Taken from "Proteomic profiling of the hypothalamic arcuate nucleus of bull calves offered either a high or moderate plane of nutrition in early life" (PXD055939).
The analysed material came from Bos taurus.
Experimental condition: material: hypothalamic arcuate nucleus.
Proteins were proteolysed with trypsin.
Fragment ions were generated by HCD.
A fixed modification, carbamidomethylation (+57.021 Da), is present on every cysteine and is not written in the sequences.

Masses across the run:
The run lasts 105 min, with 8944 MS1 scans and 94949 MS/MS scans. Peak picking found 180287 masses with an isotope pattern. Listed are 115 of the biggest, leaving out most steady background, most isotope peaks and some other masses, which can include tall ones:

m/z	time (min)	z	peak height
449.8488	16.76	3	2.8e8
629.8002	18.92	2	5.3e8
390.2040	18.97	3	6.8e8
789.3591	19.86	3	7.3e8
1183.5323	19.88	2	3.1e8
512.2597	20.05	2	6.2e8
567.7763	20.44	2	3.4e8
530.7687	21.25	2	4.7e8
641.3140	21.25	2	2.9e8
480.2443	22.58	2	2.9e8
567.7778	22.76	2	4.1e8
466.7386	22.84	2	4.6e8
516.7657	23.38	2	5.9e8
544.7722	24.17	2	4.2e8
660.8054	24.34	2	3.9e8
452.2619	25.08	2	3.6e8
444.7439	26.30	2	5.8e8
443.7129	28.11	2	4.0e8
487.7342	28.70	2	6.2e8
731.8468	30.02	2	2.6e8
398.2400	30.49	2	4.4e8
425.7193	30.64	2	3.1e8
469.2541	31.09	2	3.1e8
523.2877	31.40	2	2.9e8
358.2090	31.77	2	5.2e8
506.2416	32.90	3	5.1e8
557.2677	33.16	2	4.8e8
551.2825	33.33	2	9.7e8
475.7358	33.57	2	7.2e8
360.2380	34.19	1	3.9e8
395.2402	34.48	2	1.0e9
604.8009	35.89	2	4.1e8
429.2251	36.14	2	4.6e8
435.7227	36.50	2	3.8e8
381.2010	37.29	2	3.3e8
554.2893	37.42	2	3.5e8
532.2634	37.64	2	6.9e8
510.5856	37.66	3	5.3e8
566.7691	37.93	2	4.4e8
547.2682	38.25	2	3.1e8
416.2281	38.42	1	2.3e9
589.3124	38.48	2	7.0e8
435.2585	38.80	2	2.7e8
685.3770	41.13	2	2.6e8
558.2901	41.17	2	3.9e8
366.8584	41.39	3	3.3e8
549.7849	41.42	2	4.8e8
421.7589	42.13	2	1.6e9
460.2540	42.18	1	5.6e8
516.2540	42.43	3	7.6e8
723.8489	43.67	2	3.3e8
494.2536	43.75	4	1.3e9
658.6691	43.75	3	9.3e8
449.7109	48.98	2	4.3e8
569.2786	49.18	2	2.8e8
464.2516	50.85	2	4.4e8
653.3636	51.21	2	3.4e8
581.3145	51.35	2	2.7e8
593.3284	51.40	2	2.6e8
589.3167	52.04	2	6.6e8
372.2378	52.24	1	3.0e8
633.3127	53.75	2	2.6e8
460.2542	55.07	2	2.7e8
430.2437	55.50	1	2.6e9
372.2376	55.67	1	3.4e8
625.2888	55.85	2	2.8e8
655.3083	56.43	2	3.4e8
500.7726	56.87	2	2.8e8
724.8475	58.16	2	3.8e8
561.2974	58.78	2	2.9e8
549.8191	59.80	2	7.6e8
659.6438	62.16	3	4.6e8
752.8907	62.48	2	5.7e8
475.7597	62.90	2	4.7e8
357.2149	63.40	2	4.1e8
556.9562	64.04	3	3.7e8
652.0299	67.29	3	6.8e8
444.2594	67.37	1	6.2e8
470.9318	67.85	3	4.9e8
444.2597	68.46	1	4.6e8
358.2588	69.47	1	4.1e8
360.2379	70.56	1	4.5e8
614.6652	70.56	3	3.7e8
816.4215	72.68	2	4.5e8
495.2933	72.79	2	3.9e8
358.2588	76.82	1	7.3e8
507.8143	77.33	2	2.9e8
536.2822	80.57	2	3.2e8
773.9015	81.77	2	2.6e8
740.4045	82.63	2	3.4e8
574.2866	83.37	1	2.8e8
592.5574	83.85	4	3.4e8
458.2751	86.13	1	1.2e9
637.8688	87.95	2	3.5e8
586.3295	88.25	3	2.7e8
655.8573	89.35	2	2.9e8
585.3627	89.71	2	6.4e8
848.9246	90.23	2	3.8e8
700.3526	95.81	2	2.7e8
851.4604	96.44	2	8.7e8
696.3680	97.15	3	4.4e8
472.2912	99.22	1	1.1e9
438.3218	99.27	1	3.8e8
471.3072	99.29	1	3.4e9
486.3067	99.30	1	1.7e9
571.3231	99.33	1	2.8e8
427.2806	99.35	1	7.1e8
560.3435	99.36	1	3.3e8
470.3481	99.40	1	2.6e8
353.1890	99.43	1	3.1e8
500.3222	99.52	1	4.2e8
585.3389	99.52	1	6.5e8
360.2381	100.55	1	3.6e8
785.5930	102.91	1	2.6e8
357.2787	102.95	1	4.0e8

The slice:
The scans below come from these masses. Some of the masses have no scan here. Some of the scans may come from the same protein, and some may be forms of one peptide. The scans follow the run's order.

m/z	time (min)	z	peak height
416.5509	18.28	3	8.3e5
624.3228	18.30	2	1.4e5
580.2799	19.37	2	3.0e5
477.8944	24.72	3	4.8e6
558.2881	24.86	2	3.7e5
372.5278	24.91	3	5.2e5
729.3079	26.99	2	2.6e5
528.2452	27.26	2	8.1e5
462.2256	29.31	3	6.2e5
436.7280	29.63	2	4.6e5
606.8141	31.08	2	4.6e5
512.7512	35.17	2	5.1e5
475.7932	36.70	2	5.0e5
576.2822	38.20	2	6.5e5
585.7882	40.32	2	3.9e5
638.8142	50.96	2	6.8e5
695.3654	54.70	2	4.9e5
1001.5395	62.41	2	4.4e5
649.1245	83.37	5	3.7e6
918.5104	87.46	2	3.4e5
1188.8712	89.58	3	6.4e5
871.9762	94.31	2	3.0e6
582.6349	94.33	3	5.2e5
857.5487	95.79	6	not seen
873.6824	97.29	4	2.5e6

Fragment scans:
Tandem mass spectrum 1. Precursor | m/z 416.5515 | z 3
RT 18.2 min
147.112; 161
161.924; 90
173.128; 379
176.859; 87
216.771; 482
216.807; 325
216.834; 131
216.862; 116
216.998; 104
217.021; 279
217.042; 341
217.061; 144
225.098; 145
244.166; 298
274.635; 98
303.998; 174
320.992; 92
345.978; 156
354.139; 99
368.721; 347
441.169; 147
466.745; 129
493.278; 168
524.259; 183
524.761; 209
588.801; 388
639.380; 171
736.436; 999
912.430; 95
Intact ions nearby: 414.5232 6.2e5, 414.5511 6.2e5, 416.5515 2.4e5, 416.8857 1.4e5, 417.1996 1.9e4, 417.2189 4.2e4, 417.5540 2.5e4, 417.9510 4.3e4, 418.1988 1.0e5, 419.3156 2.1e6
Peak annotations: 147.112 = y1; 244.166 = y2; 354.139 = internal ESH; 368.721 = y7++; 441.169 = internal SESH; 493.278 = internal PPVAQ; 588.801 = y11++; 639.380 = y6; 736.436 = y7
Rank 1: ASESHPPVAQPK (prob. 90%)
Source protein: Coiled-coil and C2 domain-containing protein 1A (CC2D1A, A0AAA9S628)

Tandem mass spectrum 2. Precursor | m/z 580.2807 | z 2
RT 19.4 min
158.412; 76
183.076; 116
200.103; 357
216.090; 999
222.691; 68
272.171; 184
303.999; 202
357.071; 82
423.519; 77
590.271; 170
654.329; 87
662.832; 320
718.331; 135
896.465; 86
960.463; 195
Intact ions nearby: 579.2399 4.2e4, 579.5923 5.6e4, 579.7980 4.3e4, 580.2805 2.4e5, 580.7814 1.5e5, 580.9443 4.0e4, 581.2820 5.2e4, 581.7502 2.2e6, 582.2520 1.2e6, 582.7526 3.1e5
Peak annotations: 183.076 = b2-NH3; 200.103 = b2; 590.271 = y6; 654.329 = y7-CH4SO; 718.331 = y7; 896.465 = y9-CH4SO; 960.463 = y9
Rank 1: AQLEQGGPGM[Oxidation]R (prob. 90%)
Source protein: Coiled-coil and C2 domain-containing protein 1A (CC2D1A, A0AAA9S628)

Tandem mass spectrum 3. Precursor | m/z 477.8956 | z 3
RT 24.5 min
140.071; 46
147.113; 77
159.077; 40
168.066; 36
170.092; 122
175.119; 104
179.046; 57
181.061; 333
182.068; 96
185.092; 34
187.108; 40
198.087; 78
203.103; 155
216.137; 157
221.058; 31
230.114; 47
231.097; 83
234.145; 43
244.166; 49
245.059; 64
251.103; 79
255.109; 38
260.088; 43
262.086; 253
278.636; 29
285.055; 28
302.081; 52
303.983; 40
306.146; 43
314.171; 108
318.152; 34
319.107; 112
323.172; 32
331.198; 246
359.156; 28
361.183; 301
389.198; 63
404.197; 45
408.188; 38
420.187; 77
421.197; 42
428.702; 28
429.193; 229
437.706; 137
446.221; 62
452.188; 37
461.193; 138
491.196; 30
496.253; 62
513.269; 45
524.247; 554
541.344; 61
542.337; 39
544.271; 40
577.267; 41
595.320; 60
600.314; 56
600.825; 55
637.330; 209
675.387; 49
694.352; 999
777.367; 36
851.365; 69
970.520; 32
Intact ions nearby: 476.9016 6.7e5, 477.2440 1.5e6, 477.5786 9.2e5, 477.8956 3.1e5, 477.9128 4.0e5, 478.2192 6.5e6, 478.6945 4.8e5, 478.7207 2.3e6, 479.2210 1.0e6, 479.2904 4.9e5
Peak annotations: 175.119 = y1; 421.197 = y6++; 577.267 = y4
Rank 1: QHIPDTYLCER (prob. 55%)
Source protein: Inactive histone-lysine N-methyltransferase 2E (KMT2E, F1MFD2), if the peptide is right

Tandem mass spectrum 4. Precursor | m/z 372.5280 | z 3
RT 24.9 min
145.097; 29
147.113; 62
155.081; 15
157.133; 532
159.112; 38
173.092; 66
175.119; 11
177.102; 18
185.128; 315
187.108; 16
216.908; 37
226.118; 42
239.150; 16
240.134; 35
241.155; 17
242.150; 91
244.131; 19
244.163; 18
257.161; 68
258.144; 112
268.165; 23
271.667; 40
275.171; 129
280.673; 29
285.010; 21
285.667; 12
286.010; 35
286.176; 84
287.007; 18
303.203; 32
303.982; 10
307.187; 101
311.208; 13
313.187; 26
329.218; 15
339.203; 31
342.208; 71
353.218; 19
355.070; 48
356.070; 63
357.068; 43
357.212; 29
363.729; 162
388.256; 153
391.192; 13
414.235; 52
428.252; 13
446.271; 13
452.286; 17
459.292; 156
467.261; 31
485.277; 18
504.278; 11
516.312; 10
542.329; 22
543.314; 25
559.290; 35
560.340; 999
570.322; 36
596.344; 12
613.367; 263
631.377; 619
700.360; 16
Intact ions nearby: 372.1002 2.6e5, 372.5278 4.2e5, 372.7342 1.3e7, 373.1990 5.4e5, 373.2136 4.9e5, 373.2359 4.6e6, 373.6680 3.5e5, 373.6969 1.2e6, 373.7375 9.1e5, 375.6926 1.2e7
Peak annotations: 147.113 = y1; 467.261 = y4-NH3; 700.360 = y6
Rank 1: SGGTLDTSLHK (prob. 55%)
Source protein: Dedicator of cytokinesis 9 (DOCK9, A0AAA9SXQ9), if the peptide is right
Another precursor seems to contribute: LATALQK (2+, m/z 372.73): 185.128 = b2; 275.171 = y2; 286.176 = b3; 357.212 = b4; 388.256 = y3; 459.292 = y4; 560.340 = y5; 631.377 = y6

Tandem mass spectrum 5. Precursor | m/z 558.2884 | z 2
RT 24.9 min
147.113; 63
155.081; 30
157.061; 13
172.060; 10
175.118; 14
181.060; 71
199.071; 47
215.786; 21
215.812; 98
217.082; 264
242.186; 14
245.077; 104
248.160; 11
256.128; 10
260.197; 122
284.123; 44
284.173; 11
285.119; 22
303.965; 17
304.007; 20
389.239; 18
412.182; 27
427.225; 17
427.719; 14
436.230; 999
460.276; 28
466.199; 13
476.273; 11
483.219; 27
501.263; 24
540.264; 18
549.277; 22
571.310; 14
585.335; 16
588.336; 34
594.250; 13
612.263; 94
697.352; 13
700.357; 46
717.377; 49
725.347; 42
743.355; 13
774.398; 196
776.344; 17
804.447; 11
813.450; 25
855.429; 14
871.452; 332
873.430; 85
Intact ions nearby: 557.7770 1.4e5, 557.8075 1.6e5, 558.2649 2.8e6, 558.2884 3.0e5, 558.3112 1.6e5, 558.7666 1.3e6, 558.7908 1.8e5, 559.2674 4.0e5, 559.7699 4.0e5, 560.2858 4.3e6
Peak annotations: 147.113 = y1; 284.173 = y2; 285.119 = b4-H2O; 549.277 = precursor-H2O++; 585.335 = y5; 700.357 = y6; 813.450 = y7
Rank 1: SGGTLDTSLHK (prob. 90%)
Source protein: Dedicator of cytokinesis 9 (DOCK9, A0AAA9SXQ9)
Another precursor seems to contribute: DEPGEQAELK (2+, m/z 558.26): 245.077 = b2; 260.197 = y2; 389.239 = y3; 460.276 = y4; 588.336 = y5; 717.377 = y6; 774.398 = y7; 871.452 = y8

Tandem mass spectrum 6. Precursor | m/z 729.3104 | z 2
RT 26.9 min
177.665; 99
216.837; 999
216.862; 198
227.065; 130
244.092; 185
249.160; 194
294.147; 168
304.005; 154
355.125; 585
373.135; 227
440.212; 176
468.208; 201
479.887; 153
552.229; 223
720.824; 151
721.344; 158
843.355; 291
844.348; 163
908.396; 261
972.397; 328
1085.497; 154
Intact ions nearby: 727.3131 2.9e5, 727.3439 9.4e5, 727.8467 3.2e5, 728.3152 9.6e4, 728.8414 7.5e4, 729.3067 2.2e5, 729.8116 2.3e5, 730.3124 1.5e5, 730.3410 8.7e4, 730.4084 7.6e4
Peak annotations: 227.065 = b2-H2O; 244.092 = internal DQ; 294.147 = y2; 355.125 = b3-H2O; 373.135 = b3; 468.208 = b4-H2O; 552.229 = y4; 843.355 = y6; 908.396 = y7-CH4SO; 972.397 = y7
Rank 1: EDQIEYQEEM[Oxidation]K (prob. 99%)
Source protein: Dedicator of cytokinesis 9 (DOCK9, A0AAA9SXQ9)

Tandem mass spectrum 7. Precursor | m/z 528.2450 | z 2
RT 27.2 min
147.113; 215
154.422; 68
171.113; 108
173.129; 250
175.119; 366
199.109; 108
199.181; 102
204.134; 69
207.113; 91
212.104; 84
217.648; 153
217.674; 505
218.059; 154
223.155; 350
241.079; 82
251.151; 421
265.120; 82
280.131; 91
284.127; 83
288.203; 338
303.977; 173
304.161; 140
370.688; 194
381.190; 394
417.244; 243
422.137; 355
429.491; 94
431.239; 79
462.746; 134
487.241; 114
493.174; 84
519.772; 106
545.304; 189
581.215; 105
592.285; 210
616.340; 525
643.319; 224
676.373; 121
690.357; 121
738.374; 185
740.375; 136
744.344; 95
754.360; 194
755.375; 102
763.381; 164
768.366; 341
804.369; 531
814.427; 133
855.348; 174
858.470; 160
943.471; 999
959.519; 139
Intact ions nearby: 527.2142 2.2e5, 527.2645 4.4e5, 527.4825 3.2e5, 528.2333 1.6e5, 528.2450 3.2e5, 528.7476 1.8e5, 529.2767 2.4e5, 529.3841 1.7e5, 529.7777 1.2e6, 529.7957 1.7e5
Peak annotations: 175.119 = y1; 265.120 = a2; 304.161 = y2; 417.244 = y3; 422.137 = b3-H2O; 493.174 = b4-H2O; 545.304 = y4; 616.340 = y5; 763.381 = y6
Rank 1: EYM[Oxidation]AQLER (prob. 99%)
Source protein: Coiled-coil and C2 domain-containing protein 1A (CC2D1A, A0AAA9S628)

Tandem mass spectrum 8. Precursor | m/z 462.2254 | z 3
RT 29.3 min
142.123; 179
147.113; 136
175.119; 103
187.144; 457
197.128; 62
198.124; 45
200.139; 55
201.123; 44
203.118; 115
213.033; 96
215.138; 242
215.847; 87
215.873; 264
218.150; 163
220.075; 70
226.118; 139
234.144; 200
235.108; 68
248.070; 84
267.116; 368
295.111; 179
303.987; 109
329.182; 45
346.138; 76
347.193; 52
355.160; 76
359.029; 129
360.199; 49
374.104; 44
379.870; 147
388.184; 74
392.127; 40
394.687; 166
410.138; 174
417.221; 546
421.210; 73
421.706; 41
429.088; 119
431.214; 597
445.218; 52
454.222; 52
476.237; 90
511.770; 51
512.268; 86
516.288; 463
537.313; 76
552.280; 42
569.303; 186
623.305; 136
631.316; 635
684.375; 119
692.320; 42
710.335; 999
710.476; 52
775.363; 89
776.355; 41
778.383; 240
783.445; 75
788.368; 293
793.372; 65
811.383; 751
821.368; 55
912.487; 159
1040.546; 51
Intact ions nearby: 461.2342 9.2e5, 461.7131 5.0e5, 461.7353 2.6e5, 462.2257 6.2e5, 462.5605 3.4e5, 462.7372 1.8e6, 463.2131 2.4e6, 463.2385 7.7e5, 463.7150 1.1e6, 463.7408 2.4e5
Peak annotations: 175.119 = y1; 220.075 = a2; 248.070 = b2; 379.870 = y10+++; 511.770 = y9-H2O++; 512.268 = y9-NH3++; 569.303 = y10++; 684.375 = y6; 783.445 = y7; 912.487 = y8; 1040.546 = y9
Rank 1: SCPQEVSAHLTR (prob. 90%)
Source protein: Armadillo repeat-containing protein 6 (ARMC6, A0A3Q1NCV1)
Another precursor seems to contribute: ITSFEEAK (2+, m/z 462.74): 147.113 = y1; 215.138 = b2; 218.150 = y2; 347.193 = y3; 476.237 = y4; 623.305 = y5; 710.335 = y6; 811.383 = y7

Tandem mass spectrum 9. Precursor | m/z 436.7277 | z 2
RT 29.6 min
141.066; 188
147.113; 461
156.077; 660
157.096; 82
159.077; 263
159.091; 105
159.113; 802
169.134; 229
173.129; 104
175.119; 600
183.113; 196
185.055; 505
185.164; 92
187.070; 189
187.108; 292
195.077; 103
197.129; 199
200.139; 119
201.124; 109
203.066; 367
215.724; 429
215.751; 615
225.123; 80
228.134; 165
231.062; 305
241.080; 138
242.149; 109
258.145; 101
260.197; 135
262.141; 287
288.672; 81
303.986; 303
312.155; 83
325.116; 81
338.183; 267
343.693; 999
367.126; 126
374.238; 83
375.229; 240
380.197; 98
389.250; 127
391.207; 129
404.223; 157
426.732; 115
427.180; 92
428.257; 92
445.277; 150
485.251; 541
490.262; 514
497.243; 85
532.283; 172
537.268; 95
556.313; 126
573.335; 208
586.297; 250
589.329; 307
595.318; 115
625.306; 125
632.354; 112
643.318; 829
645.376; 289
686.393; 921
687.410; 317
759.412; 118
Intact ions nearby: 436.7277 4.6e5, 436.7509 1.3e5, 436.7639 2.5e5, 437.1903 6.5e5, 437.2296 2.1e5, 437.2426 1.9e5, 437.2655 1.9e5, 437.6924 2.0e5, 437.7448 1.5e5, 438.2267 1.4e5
Peak annotations: 159.077 = a2; 175.119 = y1; 187.070 = b2; 312.155 = internal PVD; 343.693 = y6++; 375.229 = y3; 490.262 = y4; 589.329 = y5
Rank 1: GEPVDLSR (prob. 98%)
Source protein: Coiled-coil and C2 domain-containing protein 1A (CC2D1A, A0AAA9S628)

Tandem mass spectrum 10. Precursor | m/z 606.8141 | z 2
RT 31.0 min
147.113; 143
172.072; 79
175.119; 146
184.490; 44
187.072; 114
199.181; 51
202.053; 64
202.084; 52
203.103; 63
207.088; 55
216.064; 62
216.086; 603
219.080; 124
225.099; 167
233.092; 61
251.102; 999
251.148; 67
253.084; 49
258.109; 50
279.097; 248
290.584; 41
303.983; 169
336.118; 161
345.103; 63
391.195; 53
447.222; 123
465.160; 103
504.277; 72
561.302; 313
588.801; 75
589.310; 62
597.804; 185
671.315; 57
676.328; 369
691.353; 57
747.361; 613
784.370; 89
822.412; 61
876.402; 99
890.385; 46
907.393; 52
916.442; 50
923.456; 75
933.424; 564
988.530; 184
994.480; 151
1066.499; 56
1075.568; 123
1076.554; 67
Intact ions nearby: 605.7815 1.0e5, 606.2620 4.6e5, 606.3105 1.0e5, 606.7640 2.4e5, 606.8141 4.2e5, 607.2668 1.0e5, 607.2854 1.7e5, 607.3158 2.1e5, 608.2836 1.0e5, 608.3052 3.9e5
Peak annotations: 147.113 = y1; 207.088 = b2-H2O; 225.099 = b2; 447.222 = y4; 597.804 = precursor-H2O++; 988.530 = y9; 1066.499 = b10; 1075.568 = y10
Rank 1: HSTIVLDANDK (prob. 90%)
Source protein: Rho GTPase activating protein 12 (ARHGAP12, A0A3Q1M149)
Another precursor seems to contribute: DYGEADGLSER (2+, m/z 606.26): 175.119 = y1; 279.097 = b2; 336.118 = b3; 391.195 = y3; 465.160 = b4; 504.277 = y4; 561.302 = y5; 676.328 = y6; 747.361 = y7; 876.402 = y8; 933.424 = y9

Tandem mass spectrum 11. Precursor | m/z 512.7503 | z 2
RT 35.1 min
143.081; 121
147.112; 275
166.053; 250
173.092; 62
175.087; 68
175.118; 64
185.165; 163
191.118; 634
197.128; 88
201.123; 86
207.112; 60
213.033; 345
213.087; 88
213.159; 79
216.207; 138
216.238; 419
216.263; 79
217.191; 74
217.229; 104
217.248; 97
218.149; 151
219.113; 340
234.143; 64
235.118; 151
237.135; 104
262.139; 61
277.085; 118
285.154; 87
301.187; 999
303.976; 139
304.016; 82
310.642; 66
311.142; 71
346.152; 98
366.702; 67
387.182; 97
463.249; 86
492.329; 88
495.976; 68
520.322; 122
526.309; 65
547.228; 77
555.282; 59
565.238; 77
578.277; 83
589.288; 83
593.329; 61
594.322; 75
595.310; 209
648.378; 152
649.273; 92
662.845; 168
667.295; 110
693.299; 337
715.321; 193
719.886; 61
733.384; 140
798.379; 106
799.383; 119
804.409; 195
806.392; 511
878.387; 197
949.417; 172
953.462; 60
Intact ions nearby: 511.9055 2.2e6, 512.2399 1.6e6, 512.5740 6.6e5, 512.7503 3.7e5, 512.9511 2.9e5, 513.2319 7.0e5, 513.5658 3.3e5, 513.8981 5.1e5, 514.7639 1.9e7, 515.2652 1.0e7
Peak annotations: 147.112 = y1; 191.118 = a2; 219.113 = b2; 463.249 = y4; 578.277 = y5; 693.299 = y6; 806.392 = y7; 878.387 = b8; 953.462 = y8
Rank 1: AFLDDTNTK (prob. 99%)
Source protein: Dedicator of cytokinesis 9 (DOCK9, A0AAA9SXQ9)

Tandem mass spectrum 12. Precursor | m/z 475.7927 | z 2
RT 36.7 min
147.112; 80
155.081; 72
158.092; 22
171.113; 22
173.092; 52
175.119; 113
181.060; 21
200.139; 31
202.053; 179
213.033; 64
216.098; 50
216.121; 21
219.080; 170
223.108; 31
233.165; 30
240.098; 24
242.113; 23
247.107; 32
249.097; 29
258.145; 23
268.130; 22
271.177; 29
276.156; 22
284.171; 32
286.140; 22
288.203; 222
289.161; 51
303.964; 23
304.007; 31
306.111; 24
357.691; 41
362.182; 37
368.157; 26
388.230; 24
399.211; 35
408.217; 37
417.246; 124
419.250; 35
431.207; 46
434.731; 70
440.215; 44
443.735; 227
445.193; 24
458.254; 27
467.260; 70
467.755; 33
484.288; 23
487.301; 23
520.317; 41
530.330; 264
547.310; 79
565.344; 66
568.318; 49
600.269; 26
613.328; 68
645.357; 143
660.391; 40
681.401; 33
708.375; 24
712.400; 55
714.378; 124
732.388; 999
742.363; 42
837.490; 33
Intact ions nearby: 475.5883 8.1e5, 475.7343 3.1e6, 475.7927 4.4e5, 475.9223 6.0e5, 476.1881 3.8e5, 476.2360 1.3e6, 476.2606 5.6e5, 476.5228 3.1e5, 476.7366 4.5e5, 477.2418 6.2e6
Peak annotations: 147.112 = y1; 171.113 = b2; 258.145 = y2-NH3; 419.250 = y8++; 520.317 = b5; 568.318 = y5; 681.401 = y6; 837.490 = y8
Rank 1: LGVLHVGQK (prob. 90%)
Source protein: Phosphatidylinositol-3-phosphatase SAC1 (SACM1L, A6QL88)
Another precursor seems to contribute: AM[Oxidation]SDLELR (2+, m/z 475.73): 175.119 = y1; 219.080 = b2; 288.203 = y2; 306.111 = b3; 417.246 = y3; 530.330 = y4; 645.357 = y5; 732.388 = y6

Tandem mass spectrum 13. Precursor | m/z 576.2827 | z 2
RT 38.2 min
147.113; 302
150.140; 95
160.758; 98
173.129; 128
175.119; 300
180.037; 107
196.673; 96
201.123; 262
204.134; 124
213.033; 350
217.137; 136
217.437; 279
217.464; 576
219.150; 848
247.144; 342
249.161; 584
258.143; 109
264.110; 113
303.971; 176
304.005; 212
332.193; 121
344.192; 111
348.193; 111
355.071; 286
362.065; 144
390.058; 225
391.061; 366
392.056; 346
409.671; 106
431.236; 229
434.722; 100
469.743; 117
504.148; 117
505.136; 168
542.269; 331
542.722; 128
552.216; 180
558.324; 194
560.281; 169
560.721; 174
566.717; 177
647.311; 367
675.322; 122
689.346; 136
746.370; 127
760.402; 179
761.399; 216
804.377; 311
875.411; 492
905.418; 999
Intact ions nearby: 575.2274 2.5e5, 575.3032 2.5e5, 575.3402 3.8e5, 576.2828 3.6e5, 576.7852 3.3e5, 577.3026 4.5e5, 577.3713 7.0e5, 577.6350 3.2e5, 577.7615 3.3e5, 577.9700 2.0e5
Peak annotations: 147.113 = y1; 204.134 = y2; 219.150 = a2; 247.144 = b2; 332.193 = y3; 348.193 = b3; 689.346 = y6; 804.377 = y7; 905.418 = y8
Rank 1: FVTDIDEQGK (prob. 99%)
Source protein: Cyclin-dependent kinase 4 (CDK6, E1BC36)

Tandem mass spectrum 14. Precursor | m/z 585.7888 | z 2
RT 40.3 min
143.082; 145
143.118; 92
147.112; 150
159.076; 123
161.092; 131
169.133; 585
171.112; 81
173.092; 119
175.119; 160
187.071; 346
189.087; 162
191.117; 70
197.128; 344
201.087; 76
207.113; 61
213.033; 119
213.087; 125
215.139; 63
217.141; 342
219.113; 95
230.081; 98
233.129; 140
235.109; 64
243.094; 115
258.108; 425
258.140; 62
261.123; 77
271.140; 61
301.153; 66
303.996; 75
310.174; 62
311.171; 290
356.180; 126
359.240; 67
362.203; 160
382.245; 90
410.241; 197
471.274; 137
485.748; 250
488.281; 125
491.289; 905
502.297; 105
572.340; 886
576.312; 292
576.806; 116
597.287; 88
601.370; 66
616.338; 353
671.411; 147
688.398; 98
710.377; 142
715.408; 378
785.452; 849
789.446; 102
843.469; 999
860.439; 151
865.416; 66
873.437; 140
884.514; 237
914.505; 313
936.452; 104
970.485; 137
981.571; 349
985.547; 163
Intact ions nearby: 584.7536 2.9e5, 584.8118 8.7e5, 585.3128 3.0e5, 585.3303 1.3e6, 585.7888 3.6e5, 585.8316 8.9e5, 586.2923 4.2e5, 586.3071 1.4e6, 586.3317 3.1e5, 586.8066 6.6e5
Peak annotations: 147.112 = y1; 173.092 = a2; 201.087 = b2; 310.174 = y2; 485.748 = y8++; 597.287 = y5; 710.377 = y6; 873.437 = y7; 970.485 = y8
Rank 1: AEPYIASEYK (prob. 90%)
Source protein: Dedicator of cytokinesis 9 (DOCK9, A0AAA9SXQ9)
Another precursor seems to contribute: GEAAGAVQELAR (2+, m/z 586.31): 175.119 = y1; 187.071 = b2; 258.108 = b3; 359.240 = y3; 488.281 = y4; 616.338 = y5; 715.408 = y6; 843.469 = y8; 914.505 = y9; 985.547 = y10

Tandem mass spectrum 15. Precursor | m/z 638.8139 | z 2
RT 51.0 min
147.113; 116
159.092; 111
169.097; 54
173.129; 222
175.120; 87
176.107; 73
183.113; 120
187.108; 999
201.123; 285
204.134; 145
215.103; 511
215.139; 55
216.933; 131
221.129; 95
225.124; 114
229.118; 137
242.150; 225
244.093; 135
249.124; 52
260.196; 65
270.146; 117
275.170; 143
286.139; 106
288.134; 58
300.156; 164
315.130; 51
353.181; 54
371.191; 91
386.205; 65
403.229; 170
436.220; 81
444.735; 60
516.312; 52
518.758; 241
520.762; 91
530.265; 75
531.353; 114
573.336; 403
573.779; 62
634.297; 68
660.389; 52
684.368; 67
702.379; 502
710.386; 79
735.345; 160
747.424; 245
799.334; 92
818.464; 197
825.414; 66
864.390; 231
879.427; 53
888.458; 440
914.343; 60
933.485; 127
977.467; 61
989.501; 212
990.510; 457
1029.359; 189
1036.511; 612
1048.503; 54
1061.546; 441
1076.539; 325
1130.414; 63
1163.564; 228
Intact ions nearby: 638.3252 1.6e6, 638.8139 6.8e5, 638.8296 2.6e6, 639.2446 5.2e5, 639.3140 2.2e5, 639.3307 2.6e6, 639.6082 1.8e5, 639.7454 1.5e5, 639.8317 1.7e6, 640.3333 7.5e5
Peak annotations: 175.120 = y1; 201.123 = a2; 229.118 = b2; 300.156 = b3; 386.205 = y3-NH3; 403.229 = y3; 634.297 = y5; 735.345 = y6; 864.390 = y7; 977.467 = y8; 1048.503 = y9
Rank 1: LDALETACEVR (prob. 90%)
Source protein: Coiled-coil and C2 domain-containing protein 1A (CC2D1A, A0AAA9S628)
Another precursor seems to contribute: DVAGDASESALLK (2+, m/z 638.32): 147.113 = y1; 215.103 = b2; 260.196 = y2; 286.139 = b3; 531.353 = y5; 660.389 = y6; 747.424 = y7; 818.464 = y8; 933.485 = y9; 990.510 = y10; 1061.546 = y11

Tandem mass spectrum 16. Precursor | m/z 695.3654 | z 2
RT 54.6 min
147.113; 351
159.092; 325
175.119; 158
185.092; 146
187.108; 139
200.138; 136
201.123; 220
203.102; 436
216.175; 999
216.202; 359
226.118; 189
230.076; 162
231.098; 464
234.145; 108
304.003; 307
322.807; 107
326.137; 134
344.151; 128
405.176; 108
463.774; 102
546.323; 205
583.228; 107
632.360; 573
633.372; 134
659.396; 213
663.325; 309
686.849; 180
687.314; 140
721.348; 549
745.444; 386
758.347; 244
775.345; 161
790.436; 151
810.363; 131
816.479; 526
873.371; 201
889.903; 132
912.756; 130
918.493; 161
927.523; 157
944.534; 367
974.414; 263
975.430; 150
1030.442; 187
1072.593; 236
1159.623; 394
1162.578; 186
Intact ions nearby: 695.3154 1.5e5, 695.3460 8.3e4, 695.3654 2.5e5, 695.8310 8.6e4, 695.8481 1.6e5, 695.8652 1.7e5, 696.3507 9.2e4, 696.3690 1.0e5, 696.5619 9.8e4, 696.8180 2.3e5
Peak annotations: 147.113 = y1; 203.102 = a2; 231.098 = b2; 463.774 = y9-H2O++; 632.360 = y6; 686.849 = precursor-NH3++; 745.444 = y7; 816.479 = y8; 927.523 = y9-NH3; 944.534 = y9; 1072.593 = y11; 1159.623 = y12
Rank 1: TESGAQALGSELVK (prob. 99%)
Source protein: Dedicator of cytokinesis 9 (DOCK9, A0AAA9SXQ9)

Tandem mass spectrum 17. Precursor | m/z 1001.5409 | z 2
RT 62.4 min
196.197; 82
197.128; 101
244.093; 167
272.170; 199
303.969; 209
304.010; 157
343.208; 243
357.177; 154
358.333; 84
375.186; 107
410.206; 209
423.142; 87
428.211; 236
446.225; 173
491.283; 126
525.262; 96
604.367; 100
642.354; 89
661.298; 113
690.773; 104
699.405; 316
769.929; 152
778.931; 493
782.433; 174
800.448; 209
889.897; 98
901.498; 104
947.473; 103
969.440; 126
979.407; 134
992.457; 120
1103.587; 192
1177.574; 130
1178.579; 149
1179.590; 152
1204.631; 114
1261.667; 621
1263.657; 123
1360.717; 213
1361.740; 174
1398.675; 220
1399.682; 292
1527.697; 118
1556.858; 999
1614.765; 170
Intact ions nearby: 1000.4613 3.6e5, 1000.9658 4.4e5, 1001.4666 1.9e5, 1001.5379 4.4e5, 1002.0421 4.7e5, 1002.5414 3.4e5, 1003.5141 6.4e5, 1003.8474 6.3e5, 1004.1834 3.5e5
Peak annotations: 197.128 = internal PV; 244.093 = b3-H2O; 357.177 = b4-H2O; 375.186 = b4; 428.211 = b5-H2O; 446.225 = b5; 525.262 = b6-H2O; 642.354 = b7; 699.405 = y7; 769.929 = y16-H2O++; 778.931 = y16++; 782.433 = y8-H2O; 800.448 = y8; 901.498 = y9; 1103.587 = y11; 1204.631 = y12; 1261.667 = y13; 1360.717 = y14; 1556.858 = y16
Rank 1: SSSLAPVVGTTTTTPSPSAIK (prob. 90%)
Source protein: Papillary renal cell carcinoma (Translocation-associated) (PRCC, Q1RML0)

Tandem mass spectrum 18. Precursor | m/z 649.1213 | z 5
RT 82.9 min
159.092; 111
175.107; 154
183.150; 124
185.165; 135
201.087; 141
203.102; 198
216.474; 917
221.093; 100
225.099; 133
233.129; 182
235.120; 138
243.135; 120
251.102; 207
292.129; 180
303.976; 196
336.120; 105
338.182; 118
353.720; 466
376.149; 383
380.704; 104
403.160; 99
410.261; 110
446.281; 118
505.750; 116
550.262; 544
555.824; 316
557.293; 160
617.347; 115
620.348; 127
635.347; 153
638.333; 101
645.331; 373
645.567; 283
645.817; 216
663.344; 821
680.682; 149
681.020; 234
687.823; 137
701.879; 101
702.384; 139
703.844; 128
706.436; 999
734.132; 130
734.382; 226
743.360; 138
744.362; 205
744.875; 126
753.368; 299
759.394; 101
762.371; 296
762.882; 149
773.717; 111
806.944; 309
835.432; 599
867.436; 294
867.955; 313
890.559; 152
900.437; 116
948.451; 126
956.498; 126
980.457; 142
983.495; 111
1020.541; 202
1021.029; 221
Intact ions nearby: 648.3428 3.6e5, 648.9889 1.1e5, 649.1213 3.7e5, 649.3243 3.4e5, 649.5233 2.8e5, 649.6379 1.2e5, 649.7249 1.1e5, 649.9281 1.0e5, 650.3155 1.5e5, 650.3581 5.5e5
Peak annotations: 225.099 = b2; 292.129 = internal YGA; 336.120 = internal DYG; 338.182 = b3; 376.149 = internal PYD; 380.704 = b7++; 550.262 = b5; 557.293 = y14+++; 635.347 = a6; 645.331 = precursor-H2O^5; 663.344 = b6; 680.682 = y18+++; 681.020 = y18+++ isotope; 835.432 = y14++; 956.498 = y16++; 983.495 = y17-NH3++; 1020.541 = y18++
Rank 1: HSLPDLPYDYGALEPHINAQIM[Oxidation]QLHHSK picked at isotope +1 (prob. 50%); else HSLPDLPYDYGALEPHIN[Deamidated]AQIM[Oxidation]QLHHSK (prob. 5%)
Source protein: Superoxide dismutase [Mn], mitochondrial (SOD2, P41976), if the peptide is right

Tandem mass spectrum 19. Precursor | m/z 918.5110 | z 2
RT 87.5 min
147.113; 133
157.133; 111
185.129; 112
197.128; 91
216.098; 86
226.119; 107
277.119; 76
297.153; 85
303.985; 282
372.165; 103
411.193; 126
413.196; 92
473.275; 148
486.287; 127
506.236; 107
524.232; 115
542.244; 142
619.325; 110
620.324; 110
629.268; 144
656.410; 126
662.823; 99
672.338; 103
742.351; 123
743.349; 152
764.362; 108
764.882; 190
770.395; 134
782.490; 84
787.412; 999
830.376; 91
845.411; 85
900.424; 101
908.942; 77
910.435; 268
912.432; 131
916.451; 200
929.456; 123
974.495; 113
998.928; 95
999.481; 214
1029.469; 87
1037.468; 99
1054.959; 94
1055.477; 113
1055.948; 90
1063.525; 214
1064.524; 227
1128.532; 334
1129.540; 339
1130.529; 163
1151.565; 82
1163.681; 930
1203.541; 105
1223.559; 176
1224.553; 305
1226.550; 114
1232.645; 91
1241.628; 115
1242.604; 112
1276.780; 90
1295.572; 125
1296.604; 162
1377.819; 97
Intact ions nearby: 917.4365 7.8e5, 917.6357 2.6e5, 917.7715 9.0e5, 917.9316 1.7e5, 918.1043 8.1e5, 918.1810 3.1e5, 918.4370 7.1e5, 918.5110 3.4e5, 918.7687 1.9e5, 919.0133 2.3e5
Peak annotations: 147.113 = y1; 473.275 = y4; 542.244 = b5-H2O; 770.395 = b7; 782.490 = y7; 1163.681 = y11; 1276.780 = y12; 1377.819 = y13
Rank 1: EESLTLPAVNPLVTPQK (prob. 90%)
Source protein: Dedicator of cytokinesis 9 (DOCK9, A0AAA9SXQ9)
Another precursor seems to contribute: AYHEQLSVAEITNACFEPANQMVK (3+, m/z 917.44): 619.325 = y5; 629.268 = b5; 1063.525 = y9; 1128.532 = b10; 1223.559 = y10; 1241.628 = b11

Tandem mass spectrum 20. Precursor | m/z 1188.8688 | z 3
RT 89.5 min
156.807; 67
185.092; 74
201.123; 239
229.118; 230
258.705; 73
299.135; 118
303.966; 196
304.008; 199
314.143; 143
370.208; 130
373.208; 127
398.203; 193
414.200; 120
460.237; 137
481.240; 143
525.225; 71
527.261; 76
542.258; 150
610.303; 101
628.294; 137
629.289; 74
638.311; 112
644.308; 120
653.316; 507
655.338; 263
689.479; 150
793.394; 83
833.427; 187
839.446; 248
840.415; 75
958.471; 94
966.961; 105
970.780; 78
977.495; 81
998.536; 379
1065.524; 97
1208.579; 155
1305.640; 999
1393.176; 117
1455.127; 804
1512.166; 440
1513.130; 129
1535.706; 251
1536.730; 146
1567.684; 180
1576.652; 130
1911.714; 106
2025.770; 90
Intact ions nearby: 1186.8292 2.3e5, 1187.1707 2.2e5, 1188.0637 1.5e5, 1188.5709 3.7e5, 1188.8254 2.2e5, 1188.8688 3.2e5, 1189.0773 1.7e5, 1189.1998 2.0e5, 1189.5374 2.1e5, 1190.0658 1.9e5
Peak annotations: -
Rank 1: no reliable match

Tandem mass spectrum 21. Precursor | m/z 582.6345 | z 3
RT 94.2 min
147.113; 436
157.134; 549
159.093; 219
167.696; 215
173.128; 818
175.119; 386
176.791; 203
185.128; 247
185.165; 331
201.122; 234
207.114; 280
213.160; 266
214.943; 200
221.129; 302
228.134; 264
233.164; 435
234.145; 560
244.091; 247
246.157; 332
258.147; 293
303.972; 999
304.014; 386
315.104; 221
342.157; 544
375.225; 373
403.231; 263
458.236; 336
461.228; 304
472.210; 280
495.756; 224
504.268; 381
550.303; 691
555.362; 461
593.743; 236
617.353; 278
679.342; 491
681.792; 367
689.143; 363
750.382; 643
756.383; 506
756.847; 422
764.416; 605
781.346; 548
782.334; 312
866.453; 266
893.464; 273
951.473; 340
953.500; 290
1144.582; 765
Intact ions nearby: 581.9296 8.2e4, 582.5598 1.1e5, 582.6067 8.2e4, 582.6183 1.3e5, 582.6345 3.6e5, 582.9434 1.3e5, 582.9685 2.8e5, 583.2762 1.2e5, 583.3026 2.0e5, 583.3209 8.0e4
Peak annotations: 147.113 = y1; 233.164 = a2; 258.147 = y2-H2O; 342.157 = internal FGH; 375.225 = y3; 495.756 = y8++; 504.268 = y4; 617.353 = y5; 756.383 = b7; 764.416 = y6; 893.464 = y7; 1144.582 = y10
Rank 1: LFGHFPGPEFLEVEK (prob. 99%)
Source protein: Rho GTPase activating protein 12 (ARHGAP12, A0A3Q1M149)

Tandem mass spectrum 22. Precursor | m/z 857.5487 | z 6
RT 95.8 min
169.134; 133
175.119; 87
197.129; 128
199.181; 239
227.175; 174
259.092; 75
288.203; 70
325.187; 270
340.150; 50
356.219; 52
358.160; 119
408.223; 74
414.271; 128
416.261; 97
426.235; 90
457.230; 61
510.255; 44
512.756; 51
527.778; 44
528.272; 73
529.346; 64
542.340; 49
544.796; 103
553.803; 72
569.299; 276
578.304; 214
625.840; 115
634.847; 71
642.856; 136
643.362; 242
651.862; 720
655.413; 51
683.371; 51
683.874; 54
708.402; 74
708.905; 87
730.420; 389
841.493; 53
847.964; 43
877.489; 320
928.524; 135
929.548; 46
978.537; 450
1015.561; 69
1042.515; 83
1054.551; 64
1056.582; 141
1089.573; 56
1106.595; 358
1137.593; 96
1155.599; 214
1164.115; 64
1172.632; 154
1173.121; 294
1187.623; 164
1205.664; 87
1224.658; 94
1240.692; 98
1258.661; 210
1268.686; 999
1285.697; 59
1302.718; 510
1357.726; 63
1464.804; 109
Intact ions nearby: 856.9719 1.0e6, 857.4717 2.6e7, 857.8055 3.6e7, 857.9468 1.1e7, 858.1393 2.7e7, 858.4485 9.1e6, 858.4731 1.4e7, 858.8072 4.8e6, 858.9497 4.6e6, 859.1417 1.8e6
Peak annotations: -
Rank 1: no peptide assigned

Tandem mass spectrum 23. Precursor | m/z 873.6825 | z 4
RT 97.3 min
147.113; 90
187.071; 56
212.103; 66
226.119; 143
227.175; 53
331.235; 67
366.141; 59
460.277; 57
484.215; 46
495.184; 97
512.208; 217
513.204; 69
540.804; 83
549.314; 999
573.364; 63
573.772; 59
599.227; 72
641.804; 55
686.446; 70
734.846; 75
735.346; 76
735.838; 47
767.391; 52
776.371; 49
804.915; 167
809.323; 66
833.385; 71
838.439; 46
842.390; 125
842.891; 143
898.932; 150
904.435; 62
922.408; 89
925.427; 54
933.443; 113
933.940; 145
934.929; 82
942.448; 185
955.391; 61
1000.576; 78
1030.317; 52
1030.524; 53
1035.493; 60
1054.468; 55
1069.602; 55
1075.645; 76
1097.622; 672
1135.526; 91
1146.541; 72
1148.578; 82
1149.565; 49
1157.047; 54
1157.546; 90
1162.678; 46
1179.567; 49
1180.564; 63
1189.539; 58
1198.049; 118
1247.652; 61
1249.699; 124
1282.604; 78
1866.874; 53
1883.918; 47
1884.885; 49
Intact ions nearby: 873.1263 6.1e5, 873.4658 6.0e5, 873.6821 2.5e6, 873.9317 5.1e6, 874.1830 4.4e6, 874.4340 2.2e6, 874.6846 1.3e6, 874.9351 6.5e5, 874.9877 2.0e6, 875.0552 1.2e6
Peak annotations: 147.113 = y1; 187.071 = internal GE; 212.103 = internal PN; 226.119 = internal PQ; 227.175 = internal LL; 331.235 = y3; 460.277 = y4; 512.208 = internal PNGGGE; 540.804 = y10-NH3++; 549.314 = y10++; 573.364 = y5; 641.804 = b12++; 686.446 = y6; 734.846 = b13++; 735.346 = b13++ isotope; 804.915 = y16++; 833.385 = b15-H2O++; 842.390 = b15++; 842.891 = b15++ isotope; 898.932 = b16++; 933.443 = b17-H2O++; 933.940 = b17-NH3++; 942.448 = b17++; 1000.576 = y9; 1097.622 = y10; 1135.526 = b11; 1189.539 = b23-NH3++; 1198.049 = b23++; 1282.604 = b12; 1866.874 = b17-NH3
Rank 1: FN[Deamidated]GGGHINHSIFWTNLSPNGGGEPQGELLEAIK (prob. 75%); else FNGGGHIN[Deamidated]HSIFWTNLSPNGGGEPQGELLEAIK (prob. 5%)
Too few site-determining ions to place the modification firmly.
Source protein: Superoxide dismutase [Mn], mitochondrial (SOD2, P41976), if the peptide is right

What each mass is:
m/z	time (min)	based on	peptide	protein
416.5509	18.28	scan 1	ASESHPPVAQPK	CC2D1A
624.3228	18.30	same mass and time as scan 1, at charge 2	ASESHPPVAQPK	CC2D1A
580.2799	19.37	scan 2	AQLEQGGPGM[Oxidation]R	CC2D1A
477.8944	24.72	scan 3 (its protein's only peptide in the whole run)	QHIPDTYLCER (uncertain)	KMT2E, if the peptide is right (rests on one peptide)
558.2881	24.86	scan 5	SGGTLDTSLHK	DOCK9
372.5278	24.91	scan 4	SGGTLDTSLHK (uncertain)	DOCK9, if the peptide is right
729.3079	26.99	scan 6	EDQIEYQEEM[Oxidation]K	DOCK9
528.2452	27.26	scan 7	EYM[Oxidation]AQLER	CC2D1A
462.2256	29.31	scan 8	SCPQEVSAHLTR	ARMC6
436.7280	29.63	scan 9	GEPVDLSR	CC2D1A
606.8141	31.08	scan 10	HSTIVLDANDK	ARHGAP12
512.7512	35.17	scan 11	AFLDDTNTK	DOCK9
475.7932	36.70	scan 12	LGVLHVGQK	SACM1L
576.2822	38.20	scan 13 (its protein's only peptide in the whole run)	FVTDIDEQGK	CDK6 (rests on one peptide)
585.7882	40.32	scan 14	AEPYIASEYK	DOCK9
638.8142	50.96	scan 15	LDALETACEVR	CC2D1A
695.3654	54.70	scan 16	TESGAQALGSELVK	DOCK9
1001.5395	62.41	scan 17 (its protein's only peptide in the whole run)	SSSLAPVVGTTTTTPSPSAIK	PRCC (rests on one peptide)
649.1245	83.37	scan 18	HSLPDLPYDYGALEPHINAQIM[Oxidation]QLHHSK picked at isotope +1 (uncertain)	SOD2, if the peptide is right
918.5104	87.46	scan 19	EESLTLPAVNPLVTPQK	DOCK9
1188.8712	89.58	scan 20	unknown	-
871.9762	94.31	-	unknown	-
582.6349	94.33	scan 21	LFGHFPGPEFLEVEK	ARHGAP12
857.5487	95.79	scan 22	unknown	-
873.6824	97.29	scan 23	FN[Deamidated]GGGHINHSIFWTNLSPNGGGEPQGELLEAIK (uncertain)	SOD2, if the peptide is right

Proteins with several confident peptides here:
- Scans 1, 2, 7, 9 and 15: 5 peptides of Coiled-coil and C2 domain-containing protein 1A (CC2D1A, A0AAA9S628). These scans cover residues 117-128, 333-340, 788-798, 922-932 and 934-941 of its 981 residues.
- Scans 5, 6, 11, 14, 16 and 19: 6 peptides of Dedicator of cytokinesis 9 (DOCK9, A0AAA9SXQ9). These scans cover residues 849-862, 932-941, 1209-1236, 1996-2004 and 2038-2048 of its 2105 residues. Scan 4 may belong here too.
- Scans 10 and 21: 2 peptides of Rho GTPase activating protein 12 (ARHGAP12, A0A3Q1M149). These scans cover residues 175-189 and 421-431 of its 856 residues.